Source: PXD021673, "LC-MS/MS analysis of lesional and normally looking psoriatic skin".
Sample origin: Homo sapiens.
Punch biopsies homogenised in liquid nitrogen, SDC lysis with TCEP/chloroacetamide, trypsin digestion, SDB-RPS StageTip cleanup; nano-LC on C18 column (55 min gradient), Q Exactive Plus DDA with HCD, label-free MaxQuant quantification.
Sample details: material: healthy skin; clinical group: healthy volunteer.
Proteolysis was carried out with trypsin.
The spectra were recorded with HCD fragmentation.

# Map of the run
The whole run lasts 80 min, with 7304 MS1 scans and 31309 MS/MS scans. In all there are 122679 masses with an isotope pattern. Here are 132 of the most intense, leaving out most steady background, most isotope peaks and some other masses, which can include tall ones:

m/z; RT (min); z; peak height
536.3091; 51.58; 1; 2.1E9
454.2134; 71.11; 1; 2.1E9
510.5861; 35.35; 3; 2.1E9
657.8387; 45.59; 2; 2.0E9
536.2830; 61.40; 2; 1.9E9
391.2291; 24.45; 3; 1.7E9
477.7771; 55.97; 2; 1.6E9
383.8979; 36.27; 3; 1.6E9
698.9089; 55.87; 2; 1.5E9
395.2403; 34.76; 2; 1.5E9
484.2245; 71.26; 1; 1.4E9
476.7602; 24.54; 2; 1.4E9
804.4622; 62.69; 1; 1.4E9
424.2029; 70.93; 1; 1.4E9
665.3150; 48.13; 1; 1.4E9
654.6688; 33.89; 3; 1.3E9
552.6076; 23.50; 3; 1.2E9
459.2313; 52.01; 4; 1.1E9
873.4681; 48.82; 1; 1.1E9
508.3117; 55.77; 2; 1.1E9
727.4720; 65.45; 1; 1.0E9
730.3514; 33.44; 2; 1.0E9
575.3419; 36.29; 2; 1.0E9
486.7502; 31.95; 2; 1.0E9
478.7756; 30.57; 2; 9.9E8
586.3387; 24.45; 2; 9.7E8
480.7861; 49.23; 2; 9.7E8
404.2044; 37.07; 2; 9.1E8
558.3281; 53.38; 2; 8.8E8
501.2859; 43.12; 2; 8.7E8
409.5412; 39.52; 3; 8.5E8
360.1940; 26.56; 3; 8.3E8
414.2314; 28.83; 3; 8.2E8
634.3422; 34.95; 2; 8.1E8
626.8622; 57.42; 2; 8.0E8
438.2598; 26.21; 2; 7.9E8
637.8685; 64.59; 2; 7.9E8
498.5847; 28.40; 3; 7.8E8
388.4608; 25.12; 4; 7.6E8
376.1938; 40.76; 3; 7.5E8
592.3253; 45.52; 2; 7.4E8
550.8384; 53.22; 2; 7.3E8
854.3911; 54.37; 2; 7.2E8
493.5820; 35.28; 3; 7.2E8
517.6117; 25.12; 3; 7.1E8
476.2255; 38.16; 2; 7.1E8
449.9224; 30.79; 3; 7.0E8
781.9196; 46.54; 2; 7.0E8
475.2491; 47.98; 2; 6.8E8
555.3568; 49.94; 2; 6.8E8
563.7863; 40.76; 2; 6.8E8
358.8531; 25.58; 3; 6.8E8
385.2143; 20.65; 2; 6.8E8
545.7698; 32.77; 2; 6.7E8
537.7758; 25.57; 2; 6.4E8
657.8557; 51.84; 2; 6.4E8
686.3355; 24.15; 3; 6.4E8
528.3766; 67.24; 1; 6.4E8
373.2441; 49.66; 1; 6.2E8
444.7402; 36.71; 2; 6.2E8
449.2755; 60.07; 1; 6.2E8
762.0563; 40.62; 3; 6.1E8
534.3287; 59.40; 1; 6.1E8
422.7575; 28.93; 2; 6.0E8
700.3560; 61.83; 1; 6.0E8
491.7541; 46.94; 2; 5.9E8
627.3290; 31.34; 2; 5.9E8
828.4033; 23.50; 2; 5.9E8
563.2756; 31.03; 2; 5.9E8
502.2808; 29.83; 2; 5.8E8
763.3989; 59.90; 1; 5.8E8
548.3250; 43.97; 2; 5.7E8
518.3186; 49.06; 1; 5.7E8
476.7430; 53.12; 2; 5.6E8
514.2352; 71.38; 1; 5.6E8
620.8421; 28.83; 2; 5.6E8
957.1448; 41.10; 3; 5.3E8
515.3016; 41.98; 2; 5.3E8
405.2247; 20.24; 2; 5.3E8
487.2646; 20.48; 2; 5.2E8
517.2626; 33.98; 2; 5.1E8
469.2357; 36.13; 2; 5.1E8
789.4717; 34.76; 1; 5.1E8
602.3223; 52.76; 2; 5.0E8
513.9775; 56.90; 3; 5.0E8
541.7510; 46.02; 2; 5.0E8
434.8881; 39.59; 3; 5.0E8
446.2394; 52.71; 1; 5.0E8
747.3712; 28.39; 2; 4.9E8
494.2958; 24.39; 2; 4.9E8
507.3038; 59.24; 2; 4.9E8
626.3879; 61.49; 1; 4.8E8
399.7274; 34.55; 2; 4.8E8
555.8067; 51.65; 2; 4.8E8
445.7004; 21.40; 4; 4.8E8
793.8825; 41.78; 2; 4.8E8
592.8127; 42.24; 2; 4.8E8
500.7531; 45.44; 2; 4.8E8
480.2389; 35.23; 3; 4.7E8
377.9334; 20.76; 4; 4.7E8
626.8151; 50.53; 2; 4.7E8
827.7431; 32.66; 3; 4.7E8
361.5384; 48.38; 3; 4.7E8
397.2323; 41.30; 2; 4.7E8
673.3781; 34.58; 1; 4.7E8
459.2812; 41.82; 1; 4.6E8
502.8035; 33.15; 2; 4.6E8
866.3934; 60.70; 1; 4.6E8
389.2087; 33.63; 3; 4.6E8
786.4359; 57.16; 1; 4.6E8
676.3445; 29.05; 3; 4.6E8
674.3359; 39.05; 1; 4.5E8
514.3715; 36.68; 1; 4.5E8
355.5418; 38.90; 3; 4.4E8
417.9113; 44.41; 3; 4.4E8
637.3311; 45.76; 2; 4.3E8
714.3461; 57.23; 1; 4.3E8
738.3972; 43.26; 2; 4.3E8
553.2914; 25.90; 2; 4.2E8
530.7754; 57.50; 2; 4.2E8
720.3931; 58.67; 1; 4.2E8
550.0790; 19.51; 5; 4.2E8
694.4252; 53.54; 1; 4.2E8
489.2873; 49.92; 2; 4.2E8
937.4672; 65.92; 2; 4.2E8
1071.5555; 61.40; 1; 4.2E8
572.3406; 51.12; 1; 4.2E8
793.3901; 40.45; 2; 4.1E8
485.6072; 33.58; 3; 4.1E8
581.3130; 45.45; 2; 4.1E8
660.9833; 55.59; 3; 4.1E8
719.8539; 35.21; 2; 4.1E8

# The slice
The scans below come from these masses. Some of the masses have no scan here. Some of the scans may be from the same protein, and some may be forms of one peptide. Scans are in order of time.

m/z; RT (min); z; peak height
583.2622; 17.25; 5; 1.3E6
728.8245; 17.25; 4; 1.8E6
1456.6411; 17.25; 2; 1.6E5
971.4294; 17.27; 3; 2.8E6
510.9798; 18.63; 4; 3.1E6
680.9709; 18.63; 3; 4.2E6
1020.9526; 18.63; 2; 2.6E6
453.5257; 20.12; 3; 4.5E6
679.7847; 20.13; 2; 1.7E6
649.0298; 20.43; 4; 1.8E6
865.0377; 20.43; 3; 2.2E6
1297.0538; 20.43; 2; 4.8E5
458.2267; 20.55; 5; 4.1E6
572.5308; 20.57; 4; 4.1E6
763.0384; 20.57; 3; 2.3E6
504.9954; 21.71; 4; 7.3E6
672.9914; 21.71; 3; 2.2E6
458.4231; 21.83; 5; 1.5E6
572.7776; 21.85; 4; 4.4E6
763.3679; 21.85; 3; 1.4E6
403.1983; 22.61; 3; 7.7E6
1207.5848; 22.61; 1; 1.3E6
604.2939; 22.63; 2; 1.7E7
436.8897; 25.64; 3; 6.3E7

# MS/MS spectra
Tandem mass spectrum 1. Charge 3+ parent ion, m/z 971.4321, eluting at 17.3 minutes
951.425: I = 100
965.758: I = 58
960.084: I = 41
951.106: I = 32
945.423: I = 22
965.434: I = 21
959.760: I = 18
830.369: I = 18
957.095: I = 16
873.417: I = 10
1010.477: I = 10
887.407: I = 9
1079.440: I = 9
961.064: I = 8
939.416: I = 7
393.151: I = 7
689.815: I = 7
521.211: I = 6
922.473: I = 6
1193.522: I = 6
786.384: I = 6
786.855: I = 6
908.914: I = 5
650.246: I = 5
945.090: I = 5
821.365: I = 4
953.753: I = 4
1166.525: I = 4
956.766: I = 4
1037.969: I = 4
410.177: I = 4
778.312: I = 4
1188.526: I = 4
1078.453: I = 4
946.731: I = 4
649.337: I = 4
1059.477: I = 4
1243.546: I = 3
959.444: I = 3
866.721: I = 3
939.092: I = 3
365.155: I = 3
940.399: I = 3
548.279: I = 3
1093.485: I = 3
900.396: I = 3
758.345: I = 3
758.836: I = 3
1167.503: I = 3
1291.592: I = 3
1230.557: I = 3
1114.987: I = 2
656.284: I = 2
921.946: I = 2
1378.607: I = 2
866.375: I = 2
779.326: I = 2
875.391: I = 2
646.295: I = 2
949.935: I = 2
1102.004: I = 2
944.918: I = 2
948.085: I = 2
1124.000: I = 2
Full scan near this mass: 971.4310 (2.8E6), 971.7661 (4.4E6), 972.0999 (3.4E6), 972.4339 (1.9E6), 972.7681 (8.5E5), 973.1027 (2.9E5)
Peaks accounted for: 548.279: y5, 786.384: y7 +HT, 873.417: y8 +S, 1010.477: y9 +H, 1291.592: y12 +GSH, 646.295: y12 2+, 1378.607: y13 +S, 689.815: y13 2+, 758.345: y14 2+ +H, 786.855: y15 2+ +G, 830.369: y16 2+ +S, 908.914: y17 2+ +R(cit), 1059.477: y20 2+ +SVD, 410.177: b4, 821.365: y16-H2O 2+, 900.396: y17-NH3 2+, 1114.987: y21-NH3 2+, 1243.546: y23-NH3 2+, 393.151: b4-NH3, 521.211: b5-NH3, 650.246: b6-NH3, 778.312: b7-NH3, 1078.453: b10-H2O, 1079.440: b10-NH3, 758.836: b14-H2O 2+, 965.434: prec-H2O 3+, 965.758: prec-NH3 3+
Peptide call: QGSHQEQSVDR(cit)SGHSGSHHSHTTSQGR - very likely
Source protein: Filaggrin (FLG, P20930)

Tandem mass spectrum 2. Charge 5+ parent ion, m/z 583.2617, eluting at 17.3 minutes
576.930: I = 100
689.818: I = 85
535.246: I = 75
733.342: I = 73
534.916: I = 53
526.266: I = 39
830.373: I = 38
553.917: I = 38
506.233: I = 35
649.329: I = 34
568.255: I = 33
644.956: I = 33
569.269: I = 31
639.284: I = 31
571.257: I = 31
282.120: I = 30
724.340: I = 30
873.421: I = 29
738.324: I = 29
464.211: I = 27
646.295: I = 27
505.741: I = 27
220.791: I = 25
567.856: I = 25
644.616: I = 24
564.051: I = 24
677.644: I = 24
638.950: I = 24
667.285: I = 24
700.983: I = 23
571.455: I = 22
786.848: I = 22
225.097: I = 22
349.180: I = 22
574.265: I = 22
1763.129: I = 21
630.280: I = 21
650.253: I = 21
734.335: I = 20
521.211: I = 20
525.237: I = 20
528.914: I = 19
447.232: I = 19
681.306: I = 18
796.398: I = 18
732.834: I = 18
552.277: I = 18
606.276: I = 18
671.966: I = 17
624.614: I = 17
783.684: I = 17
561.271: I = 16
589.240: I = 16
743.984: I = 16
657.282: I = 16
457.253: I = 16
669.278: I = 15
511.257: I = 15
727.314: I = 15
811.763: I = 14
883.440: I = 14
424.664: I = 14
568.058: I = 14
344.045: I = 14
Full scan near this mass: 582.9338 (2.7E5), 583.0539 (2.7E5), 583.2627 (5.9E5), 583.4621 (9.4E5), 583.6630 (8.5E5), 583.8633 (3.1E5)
Same neutral mass as scan 1, at another charge and at about the same time. Shared peaks include scan 1's y8, y12 2+, y13 2+, y15 2+ and y16 2+.
Peaks accounted for: 447.232: y4, 649.329: y6 +TT, 873.421: y8 +SH, 505.741: y9 2+ +H, 574.265: y10 2+ +H, 646.295: y12 2+ +GS, 689.818: y13 2+ +S, 786.848: y15 2+ +GH, 830.373: y16 2+ +S, 553.917: y16 3+, 606.276: y17 3+ +R(cit), 644.616: y18 3+ +D, 677.644: y19 3+ +V, 667.285: b6, 681.306: y13-NH3 2+, 521.211: b5-NH3, 650.253: b6-NH3, 639.284: a6, 282.120: int(GSH), 644.956: y18 3+ isotope
Peptide call: QGSHQEQSVDR(cit)SGHSGSHHSHTTSQGR - toss-up; or Q(deam)GSHQEQSVDRSGHSGSHHSHTTSQGR - long shot; or QGSHQEQ(deam)SVDRSGHSGSHHSHTTSQGR - long shot; or QGSHQ(deam)EQSVDRSGHSGSHHSHTTSQGR - long shot
Source protein: Filaggrin (FLG, P20930)

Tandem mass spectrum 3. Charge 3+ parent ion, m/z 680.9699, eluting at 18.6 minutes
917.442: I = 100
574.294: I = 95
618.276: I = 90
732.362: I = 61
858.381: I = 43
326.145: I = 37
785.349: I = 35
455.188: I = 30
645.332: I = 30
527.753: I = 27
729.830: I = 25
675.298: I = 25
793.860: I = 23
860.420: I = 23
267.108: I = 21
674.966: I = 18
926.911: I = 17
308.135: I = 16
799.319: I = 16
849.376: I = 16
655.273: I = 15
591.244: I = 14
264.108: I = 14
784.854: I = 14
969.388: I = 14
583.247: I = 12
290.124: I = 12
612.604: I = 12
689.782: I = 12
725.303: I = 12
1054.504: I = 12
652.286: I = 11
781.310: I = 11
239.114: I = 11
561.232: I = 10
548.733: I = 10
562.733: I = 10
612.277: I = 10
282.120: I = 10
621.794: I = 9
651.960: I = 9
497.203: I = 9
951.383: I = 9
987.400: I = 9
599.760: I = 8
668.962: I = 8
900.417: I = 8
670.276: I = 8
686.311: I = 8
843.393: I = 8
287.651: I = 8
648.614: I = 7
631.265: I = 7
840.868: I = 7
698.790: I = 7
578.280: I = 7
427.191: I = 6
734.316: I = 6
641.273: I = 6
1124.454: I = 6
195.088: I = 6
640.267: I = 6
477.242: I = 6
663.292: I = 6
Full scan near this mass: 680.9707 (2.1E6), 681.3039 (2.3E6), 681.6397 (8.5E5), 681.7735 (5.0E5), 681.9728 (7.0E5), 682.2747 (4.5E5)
Peaks accounted for: 477.242: y5, 574.294: y6 +P, 287.651: y6 2+, 645.332: y7 +A, 732.362: y8 +S, 860.420: y9 +Q, 917.442: y10 +G, 1054.504: y11 +H, 527.753: y11 2+, 578.280: y12 2+ +T, 621.794: y13 2+ +S, 686.311: y14 2+ +E, 729.830: y15 2+ +S, 793.860: y16 2+ +Q, 858.381: y17 2+ +E, 926.911: y18 2+ +H, 618.276: y18 3+, 651.960: y19 3+ +T, 326.145: b3 +STH, 455.188: b4 +E, 583.247: b5 +Q, 670.276: b6 +S, 799.319: b7 +E, 987.400: b9 +ST, 1124.454: b10 +H, 562.733: b10 2+, 591.244: b11 2+ +G, 655.273: b12 2+ +Q, 698.790: b13 2+ +S, 843.393: y9-NH3, 900.417: y10-NH3, 784.854: y16-H2O 2+, 785.349: y16-NH3 2+, 849.376: y17-H2O 2+, 308.135: b3-H2O, 781.310: b7-H2O, 969.388: b9-H2O, 689.782: b13-H2O 2+, 725.303: b14-H2O 2+, 427.191: a4, 674.966: prec-H2O 3+, 675.298: prec-NH3 3+, 195.088: int(HG), 239.114: int(TH), 267.108: int(HE)
Peptide call: STHEQSESTHGQSAPSTGGR - near certain
Source protein: Filaggrin (FLG, P20930)

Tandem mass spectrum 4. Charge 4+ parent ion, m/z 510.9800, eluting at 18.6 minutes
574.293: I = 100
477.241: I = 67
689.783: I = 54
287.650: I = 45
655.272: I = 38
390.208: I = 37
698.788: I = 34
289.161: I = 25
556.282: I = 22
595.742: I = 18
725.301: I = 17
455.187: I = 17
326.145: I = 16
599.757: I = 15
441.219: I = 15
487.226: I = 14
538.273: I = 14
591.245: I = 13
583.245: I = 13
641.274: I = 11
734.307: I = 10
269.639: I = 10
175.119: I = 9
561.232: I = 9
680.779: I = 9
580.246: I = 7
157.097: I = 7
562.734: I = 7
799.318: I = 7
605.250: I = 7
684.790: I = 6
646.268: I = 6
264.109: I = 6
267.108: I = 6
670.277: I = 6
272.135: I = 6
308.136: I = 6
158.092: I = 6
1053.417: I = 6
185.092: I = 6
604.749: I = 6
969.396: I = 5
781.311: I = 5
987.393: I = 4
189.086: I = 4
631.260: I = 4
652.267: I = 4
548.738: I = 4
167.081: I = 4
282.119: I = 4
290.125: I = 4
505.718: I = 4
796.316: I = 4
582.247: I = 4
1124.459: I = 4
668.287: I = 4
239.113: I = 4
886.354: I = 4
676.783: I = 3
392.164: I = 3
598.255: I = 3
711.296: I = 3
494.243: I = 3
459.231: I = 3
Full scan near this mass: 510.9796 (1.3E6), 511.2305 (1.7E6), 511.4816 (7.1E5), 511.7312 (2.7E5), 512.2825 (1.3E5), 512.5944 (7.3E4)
The same neutral mass as scan 3, in a different charge state and at about the same time. The peaks in common include scan 3's b10, b10 2+, b11 2+, b12 2+, b13 2+, y5, y6 and y6 2+.
Peaks accounted for: 175.119: y1 +R, 289.161: y3 +GG, 390.208: y4 +T, 477.241: y5 +S, 574.293: y6 +P, 287.650: y6 2+, 189.086: b2 +ST, 326.145: b3 +H, 455.187: b4 +E, 583.245: b5 +Q, 670.277: b6 +S, 799.318: b7 +E, 886.354: b8 +S, 987.393: b9 +T, 1124.459: b10 +H, 562.734: b10 2+, 591.245: b11 2+ +G, 655.272: b12 2+ +Q, 698.788: b13 2+ +S, 734.307: b14 2+ +A, 158.092: y1-NH3, 272.135: y3-NH3, 556.282: y6-H2O, 308.136: b3-H2O, 652.267: b6-H2O, 781.311: b7-H2O, 969.396: b9-H2O, 646.268: b12-H2O 2+, 689.783: b13-H2O 2+, 725.301: b14-H2O 2+, 157.097: int(PS-CO), 167.081: int(PS-H2O), 185.092: int(PS), 239.113: int(TH), 267.108: int(HE)
Peptide call: STHEQSESTHGQSAPSTGGR - near certain
Source protein: Filaggrin (FLG, P20930)

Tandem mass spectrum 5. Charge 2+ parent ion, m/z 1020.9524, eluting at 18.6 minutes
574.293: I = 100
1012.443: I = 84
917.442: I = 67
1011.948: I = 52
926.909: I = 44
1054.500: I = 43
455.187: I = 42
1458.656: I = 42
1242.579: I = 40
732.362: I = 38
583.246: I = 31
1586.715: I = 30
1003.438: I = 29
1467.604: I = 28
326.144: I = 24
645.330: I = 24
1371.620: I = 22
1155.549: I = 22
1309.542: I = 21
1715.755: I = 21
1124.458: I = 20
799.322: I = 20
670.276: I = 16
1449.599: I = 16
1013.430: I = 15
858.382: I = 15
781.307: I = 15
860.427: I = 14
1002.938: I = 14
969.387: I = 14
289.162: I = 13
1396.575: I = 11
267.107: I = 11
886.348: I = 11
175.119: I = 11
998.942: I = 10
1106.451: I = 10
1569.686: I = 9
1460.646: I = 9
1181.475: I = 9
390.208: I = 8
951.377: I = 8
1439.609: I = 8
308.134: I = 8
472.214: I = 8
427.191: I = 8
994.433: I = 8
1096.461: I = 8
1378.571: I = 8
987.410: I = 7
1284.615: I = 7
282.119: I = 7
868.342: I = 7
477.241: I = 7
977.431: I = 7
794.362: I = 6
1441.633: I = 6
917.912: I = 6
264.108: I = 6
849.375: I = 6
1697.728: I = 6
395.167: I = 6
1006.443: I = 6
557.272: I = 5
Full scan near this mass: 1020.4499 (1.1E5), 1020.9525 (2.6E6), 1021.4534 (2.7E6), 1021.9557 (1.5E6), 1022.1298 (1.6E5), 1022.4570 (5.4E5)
Same neutral mass as scan 4, at another charge and at about the same time. Shared peaks include that scan's b7, b8, b10, y1, y3, y4, y5 and y6.
Peaks accounted for: 175.119: y1 +R, 289.162: y3 +GG, 390.208: y4 +T, 477.241: y5 +S, 574.293: y6 +P, 645.330: y7 +A, 732.362: y8 +S, 860.427: y9 +Q, 917.442: y10 +G, 1054.500: y11 +H, 1155.549: y12 +T, 1242.579: y13 +S, 1371.620: y14 +E, 1458.656: y15 +S, 1586.715: y16 +Q, 1715.755: y17 +E, 858.382: y17 2+, 926.909: y18 2+ +H, 977.431: y19 2+ +T, 326.144: b3 +STH, 455.187: b4 +E, 583.246: b5 +Q, 670.276: b6 +S, 799.322: b7 +E, 886.348: b8 +S, 1124.458: b10 +TH, 1181.475: b11 +G, 1309.542: b12 +Q, 1396.575: b13 +S, 1467.604: b14 +A, 557.272: y6-NH3, 1441.633: y15-NH3, 1569.686: y16-NH3, 1697.728: y17-H2O, 849.375: y17-H2O 2+, 917.912: y18-H2O 2+, 308.134: b3-H2O, 781.307: b7-H2O, 868.342: b8-H2O, 969.387: b9-H2O, 1106.451: b10-H2O, 1378.571: b13-H2O, 1449.599: b14-H2O, 427.191: a4, 1096.461: a10, 1439.609: a14, 1011.948: prec-H2O 2+, 1012.443: prec-NH3 2+, 267.107: int(HE), 395.167: int(HEQ)
Peptide call: STHEQSESTHGQSAPSTGGR - near certain
Source protein: Filaggrin (FLG, P20930)

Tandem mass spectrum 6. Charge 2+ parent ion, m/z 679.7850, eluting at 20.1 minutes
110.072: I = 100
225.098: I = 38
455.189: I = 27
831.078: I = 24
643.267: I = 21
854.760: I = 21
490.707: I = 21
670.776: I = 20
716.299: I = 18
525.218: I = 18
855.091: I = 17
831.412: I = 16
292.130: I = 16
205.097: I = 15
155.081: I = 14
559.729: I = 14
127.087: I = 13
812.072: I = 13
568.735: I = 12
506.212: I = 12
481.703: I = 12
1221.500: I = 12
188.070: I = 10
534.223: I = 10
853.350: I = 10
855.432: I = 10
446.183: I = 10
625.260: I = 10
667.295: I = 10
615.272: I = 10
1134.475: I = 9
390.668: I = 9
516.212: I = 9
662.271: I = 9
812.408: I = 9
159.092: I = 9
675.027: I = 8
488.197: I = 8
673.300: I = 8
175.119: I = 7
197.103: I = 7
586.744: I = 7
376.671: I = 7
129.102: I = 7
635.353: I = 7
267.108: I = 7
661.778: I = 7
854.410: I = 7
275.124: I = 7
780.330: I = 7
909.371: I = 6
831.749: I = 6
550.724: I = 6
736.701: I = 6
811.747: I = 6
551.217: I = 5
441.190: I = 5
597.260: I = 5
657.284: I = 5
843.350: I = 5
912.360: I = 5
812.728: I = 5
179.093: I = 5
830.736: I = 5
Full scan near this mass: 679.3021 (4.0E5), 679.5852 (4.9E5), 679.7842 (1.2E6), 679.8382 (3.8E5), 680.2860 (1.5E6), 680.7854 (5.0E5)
Peaks accounted for: 205.097: y1 +W, 292.130: y2 +S, 716.299: y6, 853.350: y7 +H, 1134.475: y10 +GSH, 1221.500: y11 +S, 225.098: b2 +HS, 506.212: b5 +GSH, 643.267: b6 +H, 780.330: b7 +H, 390.668: b7 2+, 909.371: b8 +E, 455.189: b8 2+, 490.707: b9 2+ +A, 534.223: b10 2+ +S, 488.197: b5-H2O, 625.260: b6-H2O, 446.183: b8-H2O 2+, 481.703: b9-H2O 2+, 525.218: b10-H2O 2+, 568.735: b11-H2O 2+, 197.103: a2, 615.272: a6, 670.776: prec-H2O 2+, 267.108: int(HE), 275.124: int(HH), 110.072: imm. H, 159.092: imm. W
Peptide call: HSGSHHHEASSW - near certain
Source protein: Filaggrin (FLG, P20930)

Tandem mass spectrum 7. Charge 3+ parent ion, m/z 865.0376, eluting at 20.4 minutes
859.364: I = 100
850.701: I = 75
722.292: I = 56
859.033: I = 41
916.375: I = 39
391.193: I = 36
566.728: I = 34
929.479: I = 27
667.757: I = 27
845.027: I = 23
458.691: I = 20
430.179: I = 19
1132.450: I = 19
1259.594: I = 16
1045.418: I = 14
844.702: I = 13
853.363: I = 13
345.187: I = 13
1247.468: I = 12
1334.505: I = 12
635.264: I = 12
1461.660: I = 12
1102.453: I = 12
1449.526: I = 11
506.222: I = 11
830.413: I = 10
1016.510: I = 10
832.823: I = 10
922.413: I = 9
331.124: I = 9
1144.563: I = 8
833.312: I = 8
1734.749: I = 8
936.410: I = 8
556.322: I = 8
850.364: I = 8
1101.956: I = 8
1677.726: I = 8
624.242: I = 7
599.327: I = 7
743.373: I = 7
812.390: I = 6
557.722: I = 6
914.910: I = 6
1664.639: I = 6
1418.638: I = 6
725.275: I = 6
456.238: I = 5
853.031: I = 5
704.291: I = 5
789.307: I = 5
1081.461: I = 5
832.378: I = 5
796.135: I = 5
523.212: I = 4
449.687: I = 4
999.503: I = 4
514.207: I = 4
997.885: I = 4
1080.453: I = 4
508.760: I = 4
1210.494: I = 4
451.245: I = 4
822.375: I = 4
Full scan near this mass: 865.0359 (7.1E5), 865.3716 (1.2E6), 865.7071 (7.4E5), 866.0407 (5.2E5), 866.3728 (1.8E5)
Peaks accounted for: 391.193: y3 +SER, 506.222: y4 +D, 635.264: y5 +E, 722.292: y6 +S, 859.364: y7 +H, 430.179: y7 2+, 916.375: y8 +G, 458.691: y8 2+, 1045.418: y9 +E, 523.212: y9 2+, 1132.450: y10 +S, 566.728: y10 2+, 1247.468: y11 +D, 624.242: y11 2+, 1334.505: y12 +S, 667.757: y12 2+, 1449.526: y13 +D, 725.275: y13 2+, 789.307: y14 2+ +Q, 1664.639: y15 +S, 832.823: y15 2+, 997.885: y19 2+, 345.187: b3 +TSR, 599.327: b5 +PR(cit), 743.373: b7 +GS, 830.413: b8 +S, 929.479: b9 +V, 1016.510: b10 +S, 508.760: b10 2+, 1144.563: b11 +Q, 1259.594: b12 +D, 1461.660: b14 +SD, 1677.726: b16 +SE, 1734.749: b17 +G, 936.410: b18 2+ +H, 1101.956: b21 2+ +SED, 704.291: y6-H2O, 449.687: y8-H2O 2+, 514.207: y9-H2O 2+, 557.722: y10-H2O 2+, 812.390: b8-H2O, 456.238: b9-H2O 2+, 859.033: prec-H2O 3+, 331.124: int(SQD), 1102.453: b21 2+ isotope
Peptide call: TSRPR(cit)GSSVSQDSDSEGHSEDSER - very likely
Source protein: Filaggrin (FLG, P20930)

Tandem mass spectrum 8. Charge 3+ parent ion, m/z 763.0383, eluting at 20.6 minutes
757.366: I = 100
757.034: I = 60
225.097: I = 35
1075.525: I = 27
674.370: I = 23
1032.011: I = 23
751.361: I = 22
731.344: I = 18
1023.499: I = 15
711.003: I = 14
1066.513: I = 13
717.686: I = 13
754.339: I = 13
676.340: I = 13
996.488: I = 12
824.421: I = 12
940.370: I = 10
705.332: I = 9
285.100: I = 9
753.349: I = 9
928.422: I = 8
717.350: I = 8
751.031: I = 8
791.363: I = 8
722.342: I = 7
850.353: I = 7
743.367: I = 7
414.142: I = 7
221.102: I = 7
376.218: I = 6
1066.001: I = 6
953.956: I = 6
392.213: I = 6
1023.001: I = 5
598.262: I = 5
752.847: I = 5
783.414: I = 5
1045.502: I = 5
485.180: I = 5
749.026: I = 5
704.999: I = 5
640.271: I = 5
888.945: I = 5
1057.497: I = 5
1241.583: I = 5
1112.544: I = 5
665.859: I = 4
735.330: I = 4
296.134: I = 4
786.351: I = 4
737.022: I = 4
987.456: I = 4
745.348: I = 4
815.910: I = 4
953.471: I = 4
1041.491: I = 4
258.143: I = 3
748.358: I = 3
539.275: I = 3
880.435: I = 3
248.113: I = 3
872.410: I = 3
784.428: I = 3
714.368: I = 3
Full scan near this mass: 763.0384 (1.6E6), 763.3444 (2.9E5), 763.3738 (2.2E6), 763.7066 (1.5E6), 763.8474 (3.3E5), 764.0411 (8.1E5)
Peaks accounted for: 783.414: y8, 392.213: y8 2+, 674.370: y13 2+, 824.421: y16 2+ +GQD, 888.945: y17 2+ +E, 996.488: y19 2+ +SQ, 1032.011: y20 2+ +A, 1075.525: y21 2+ +S, 717.350: y21 3+, 225.097: b2 +HS, 296.134: b3 +A, 640.271: b6 +SQE, 940.370: b9 +GQD, 752.847: b14 2+, 665.859: y13-NH3 2+, 815.910: y16-NH3 2+, 880.435: y17-NH3 2+, 1023.001: y20-H2O 2+, 1023.499: y20-NH3 2+, 1066.513: y21-H2O 2+, 757.034: prec-H2O 3+, 757.366: prec-NH3 3+, 717.686: y21 3+ isotope
Peptide call: HSASQEGQDTIRGHPGPSRGGR - very likely
Source protein: Filaggrin (FLG, P20930)

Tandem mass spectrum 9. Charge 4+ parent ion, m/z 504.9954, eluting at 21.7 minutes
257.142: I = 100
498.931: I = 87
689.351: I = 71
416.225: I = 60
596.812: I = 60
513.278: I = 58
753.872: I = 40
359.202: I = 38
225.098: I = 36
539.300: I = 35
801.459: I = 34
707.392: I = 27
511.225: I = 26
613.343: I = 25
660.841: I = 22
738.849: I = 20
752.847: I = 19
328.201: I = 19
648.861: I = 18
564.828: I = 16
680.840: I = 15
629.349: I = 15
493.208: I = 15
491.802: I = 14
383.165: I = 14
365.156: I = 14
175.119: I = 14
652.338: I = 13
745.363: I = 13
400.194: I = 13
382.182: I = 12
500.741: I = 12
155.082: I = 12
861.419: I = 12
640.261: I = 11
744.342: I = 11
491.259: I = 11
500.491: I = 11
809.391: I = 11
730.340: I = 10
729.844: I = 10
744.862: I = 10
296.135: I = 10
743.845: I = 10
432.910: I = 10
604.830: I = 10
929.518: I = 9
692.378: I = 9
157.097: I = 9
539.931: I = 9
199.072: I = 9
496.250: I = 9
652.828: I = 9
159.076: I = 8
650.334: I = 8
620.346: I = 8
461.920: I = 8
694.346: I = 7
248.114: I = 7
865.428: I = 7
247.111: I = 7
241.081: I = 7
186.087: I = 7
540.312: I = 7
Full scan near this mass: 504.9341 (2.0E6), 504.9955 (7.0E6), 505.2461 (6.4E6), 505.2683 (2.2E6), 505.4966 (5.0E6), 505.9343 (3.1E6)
Compared with scan 8, this peptide measures about 270.14 Da lighter. Recurring here: that scan's b2, b3, b6 and b14 2+. Shifted by that mass, divided by the ion's charge: that scan's y8 to 513.278 (y5 here), y8 2+ to 257.142 (y5 2+ here), y13 2+ to 539.300 (y10 2+ here), y16 2+ to 689.351 (y13 2+ here), y17 2+ to 753.872 (y14 2+ here).
Peaks accounted for: 175.119: y1 +R, 359.202: y3 +PS, 416.225: y4 +G, 513.278: y5 +P, 257.142: y5 2+, 650.334: y6 +H, 539.300: y10 2+, 596.812: y11 2+ +D, 660.841: y12 2+ +Q, 689.351: y13 2+ +G, 753.872: y14 2+ +E, 861.419: y16 2+ +SQ, 225.098: b2 +HS, 296.135: b3 +A, 383.165: b4 +S, 511.225: b5 +Q, 640.261: b6 +E, 752.847: b14 2+, 496.250: y5-NH3, 680.840: y13-NH3 2+, 744.862: y14-H2O 2+, 745.363: y14-NH3 2+, 809.391: y15-NH3 2+, 365.156: b4-H2O, 247.111: b5-H2O 2+, 743.845: b14-H2O 2+, 500.491: prec-H2O 4+, 500.741: prec-NH3 4+, 155.082: int(PG), 159.076: int(SA), 186.087: int(GQ), 744.342: b14-H2O 2+ isotope
Peptide call: HSASQEGQDTIRGHPGPSR - near certain
Source protein: Filaggrin (FLG, P20930)

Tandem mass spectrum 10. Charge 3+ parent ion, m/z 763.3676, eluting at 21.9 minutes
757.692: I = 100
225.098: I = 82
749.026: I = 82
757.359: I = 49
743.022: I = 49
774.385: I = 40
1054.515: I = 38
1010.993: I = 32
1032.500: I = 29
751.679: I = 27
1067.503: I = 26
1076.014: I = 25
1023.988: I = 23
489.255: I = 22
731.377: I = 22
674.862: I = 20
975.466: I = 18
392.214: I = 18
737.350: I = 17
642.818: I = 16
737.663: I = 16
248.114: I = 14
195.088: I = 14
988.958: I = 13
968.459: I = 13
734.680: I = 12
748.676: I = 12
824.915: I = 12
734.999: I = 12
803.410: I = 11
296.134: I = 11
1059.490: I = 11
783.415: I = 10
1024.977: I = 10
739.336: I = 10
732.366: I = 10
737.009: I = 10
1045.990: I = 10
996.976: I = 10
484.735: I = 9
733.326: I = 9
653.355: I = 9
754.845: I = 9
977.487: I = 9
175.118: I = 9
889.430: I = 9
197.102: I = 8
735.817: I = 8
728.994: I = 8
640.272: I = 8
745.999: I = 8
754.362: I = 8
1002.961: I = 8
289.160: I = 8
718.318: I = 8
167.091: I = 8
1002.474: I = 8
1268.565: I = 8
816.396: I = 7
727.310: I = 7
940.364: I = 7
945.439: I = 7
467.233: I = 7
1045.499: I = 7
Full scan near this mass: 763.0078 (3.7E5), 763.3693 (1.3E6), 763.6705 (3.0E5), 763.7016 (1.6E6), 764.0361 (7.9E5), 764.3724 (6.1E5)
Compared with scan 8, this peptide measures about 0.99 Da heavier. Shared peaks include that scan's b2, b3, b6, b9, y8 and y8 2+. Moved by the same mass, divided by the ion's charge: scan 8's y13 2+ to 674.862, y16 2+ to 824.915, y17 2+ to 889.430, y19 2+ to 996.976, y20 2+ to 1032.500.
Peaks accounted for: 175.118: y1 +R, 289.160: y3 +GG, 783.415: y8, 392.214: y8 2+, 977.487: y10 +GH, 489.255: y10 2+, 674.862: y13 2+ +TIR(cit), 732.366: y14 2+ +D, 824.915: y16 2+ +GQ, 889.430: y17 2+ +E, 996.976: y19 2+ +SQ, 1032.500: y20 2+ +A, 1076.014: y21 2+ +S, 225.098: b2 +HS, 296.134: b3 +A, 640.272: b6 +SQE, 940.364: b9 +GQD, 816.396: y16-NH3 2+, 1023.988: y20-NH3 2+, 1067.503: y21-NH3 2+, 197.102: a2, 757.359: prec-H2O 3+, 757.692: prec-NH3 3+, 167.091: int(GH-CO), 195.088: int(GH)
Peptide call: HSASQEGQDTIR(cit)GHPGPSRGGR - very likely
Source protein: Filaggrin (FLG, P20930)

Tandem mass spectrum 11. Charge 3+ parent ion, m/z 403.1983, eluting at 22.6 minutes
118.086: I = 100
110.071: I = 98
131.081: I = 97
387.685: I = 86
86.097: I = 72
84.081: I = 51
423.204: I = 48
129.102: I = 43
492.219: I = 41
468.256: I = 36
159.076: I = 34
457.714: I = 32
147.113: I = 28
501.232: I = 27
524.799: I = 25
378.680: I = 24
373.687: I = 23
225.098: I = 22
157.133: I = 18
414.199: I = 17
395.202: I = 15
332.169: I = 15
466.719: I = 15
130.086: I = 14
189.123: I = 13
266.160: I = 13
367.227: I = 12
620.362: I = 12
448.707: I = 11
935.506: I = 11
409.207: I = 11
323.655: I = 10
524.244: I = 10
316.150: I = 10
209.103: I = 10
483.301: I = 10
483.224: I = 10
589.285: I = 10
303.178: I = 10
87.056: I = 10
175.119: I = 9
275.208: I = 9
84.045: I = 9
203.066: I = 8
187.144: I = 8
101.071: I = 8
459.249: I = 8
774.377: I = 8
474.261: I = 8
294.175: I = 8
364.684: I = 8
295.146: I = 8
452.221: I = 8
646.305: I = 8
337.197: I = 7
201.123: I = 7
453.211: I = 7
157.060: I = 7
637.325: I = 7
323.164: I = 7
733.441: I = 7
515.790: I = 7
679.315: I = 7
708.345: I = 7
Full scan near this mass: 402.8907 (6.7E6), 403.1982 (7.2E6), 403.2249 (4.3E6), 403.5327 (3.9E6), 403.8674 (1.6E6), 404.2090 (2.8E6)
Peaks accounted for: 118.086: y1 +V, 189.123: y2 +A, 378.680: y8 2+, 225.098: b2 +HS, 395.202: b4 +GI, 452.221: b5 +G, 589.285: b6 +H, 295.146: b6 2+, 646.305: b7 +G, 323.655: b7 2+, 387.685: b8 2+ +Q, 423.204: b9 2+ +A, 466.719: b10 2+ +S, 414.199: b9-H2O 2+, 457.714: b10-H2O 2+, 501.232: b11-H2O 2+, 131.081: int(AS-CO), 159.076: int(AS), 84.045: imm. Q-NH3, 86.097: imm. L/I, 101.071: imm. Q, 110.071: imm. H
Peptide call: HSGIGHGQASSAV - near certain
Source protein: Filaggrin (FLG, P20930)

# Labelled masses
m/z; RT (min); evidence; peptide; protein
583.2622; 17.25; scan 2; QGSHQEQSVDR(cit)SGHSGSHHSHTTSQGR (site uncertain); FLG
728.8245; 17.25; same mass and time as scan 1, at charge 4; QGSHQEQSVDR(cit)SGHSGSHHSHTTSQGR; FLG
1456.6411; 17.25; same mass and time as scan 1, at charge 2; QGSHQEQSVDR(cit)SGHSGSHHSHTTSQGR; FLG
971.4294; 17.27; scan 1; QGSHQEQSVDR(cit)SGHSGSHHSHTTSQGR; FLG
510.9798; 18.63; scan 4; STHEQSESTHGQSAPSTGGR; FLG
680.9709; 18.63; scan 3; STHEQSESTHGQSAPSTGGR; FLG
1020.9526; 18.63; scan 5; STHEQSESTHGQSAPSTGGR; FLG
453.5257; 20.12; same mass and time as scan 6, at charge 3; HSGSHHHEASSW; FLG
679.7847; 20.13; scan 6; HSGSHHHEASSW; FLG
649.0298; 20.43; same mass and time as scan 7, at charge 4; TSRPR(cit)GSSVSQDSDSEGHSEDSER; FLG
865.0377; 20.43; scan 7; TSRPR(cit)GSSVSQDSDSEGHSEDSER; FLG
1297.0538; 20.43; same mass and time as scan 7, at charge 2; TSRPR(cit)GSSVSQDSDSEGHSEDSER; FLG
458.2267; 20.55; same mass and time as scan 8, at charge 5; HSASQEGQDTIRGHPGPSRGGR; FLG
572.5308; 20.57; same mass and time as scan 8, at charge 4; HSASQEGQDTIRGHPGPSRGGR; FLG
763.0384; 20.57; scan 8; HSASQEGQDTIRGHPGPSRGGR; FLG
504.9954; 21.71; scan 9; HSASQEGQDTIRGHPGPSR; FLG
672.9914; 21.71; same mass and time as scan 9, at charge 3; HSASQEGQDTIRGHPGPSR; FLG
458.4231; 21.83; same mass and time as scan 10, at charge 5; HSASQEGQDTIR(cit)GHPGPSRGGR; FLG
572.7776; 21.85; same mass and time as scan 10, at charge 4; HSASQEGQDTIR(cit)GHPGPSRGGR; FLG
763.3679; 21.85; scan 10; HSASQEGQDTIR(cit)GHPGPSRGGR; FLG
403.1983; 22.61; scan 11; HSGIGHGQASSAV; FLG
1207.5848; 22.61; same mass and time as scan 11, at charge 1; HSGIGHGQASSAV; FLG
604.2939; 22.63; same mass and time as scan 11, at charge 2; HSGIGHGQASSAV; FLG
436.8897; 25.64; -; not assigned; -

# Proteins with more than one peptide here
- Scans 1, 2, 3, 4, 5, 6, 7, 8, 9, 10 and 11: 7 peptides of Filaggrin (FLG, P20930). These scans cover residues 2019-2031, 2095-2114, 2128-2176, 2205-2216 and 2235-2258 of its 4061 residues.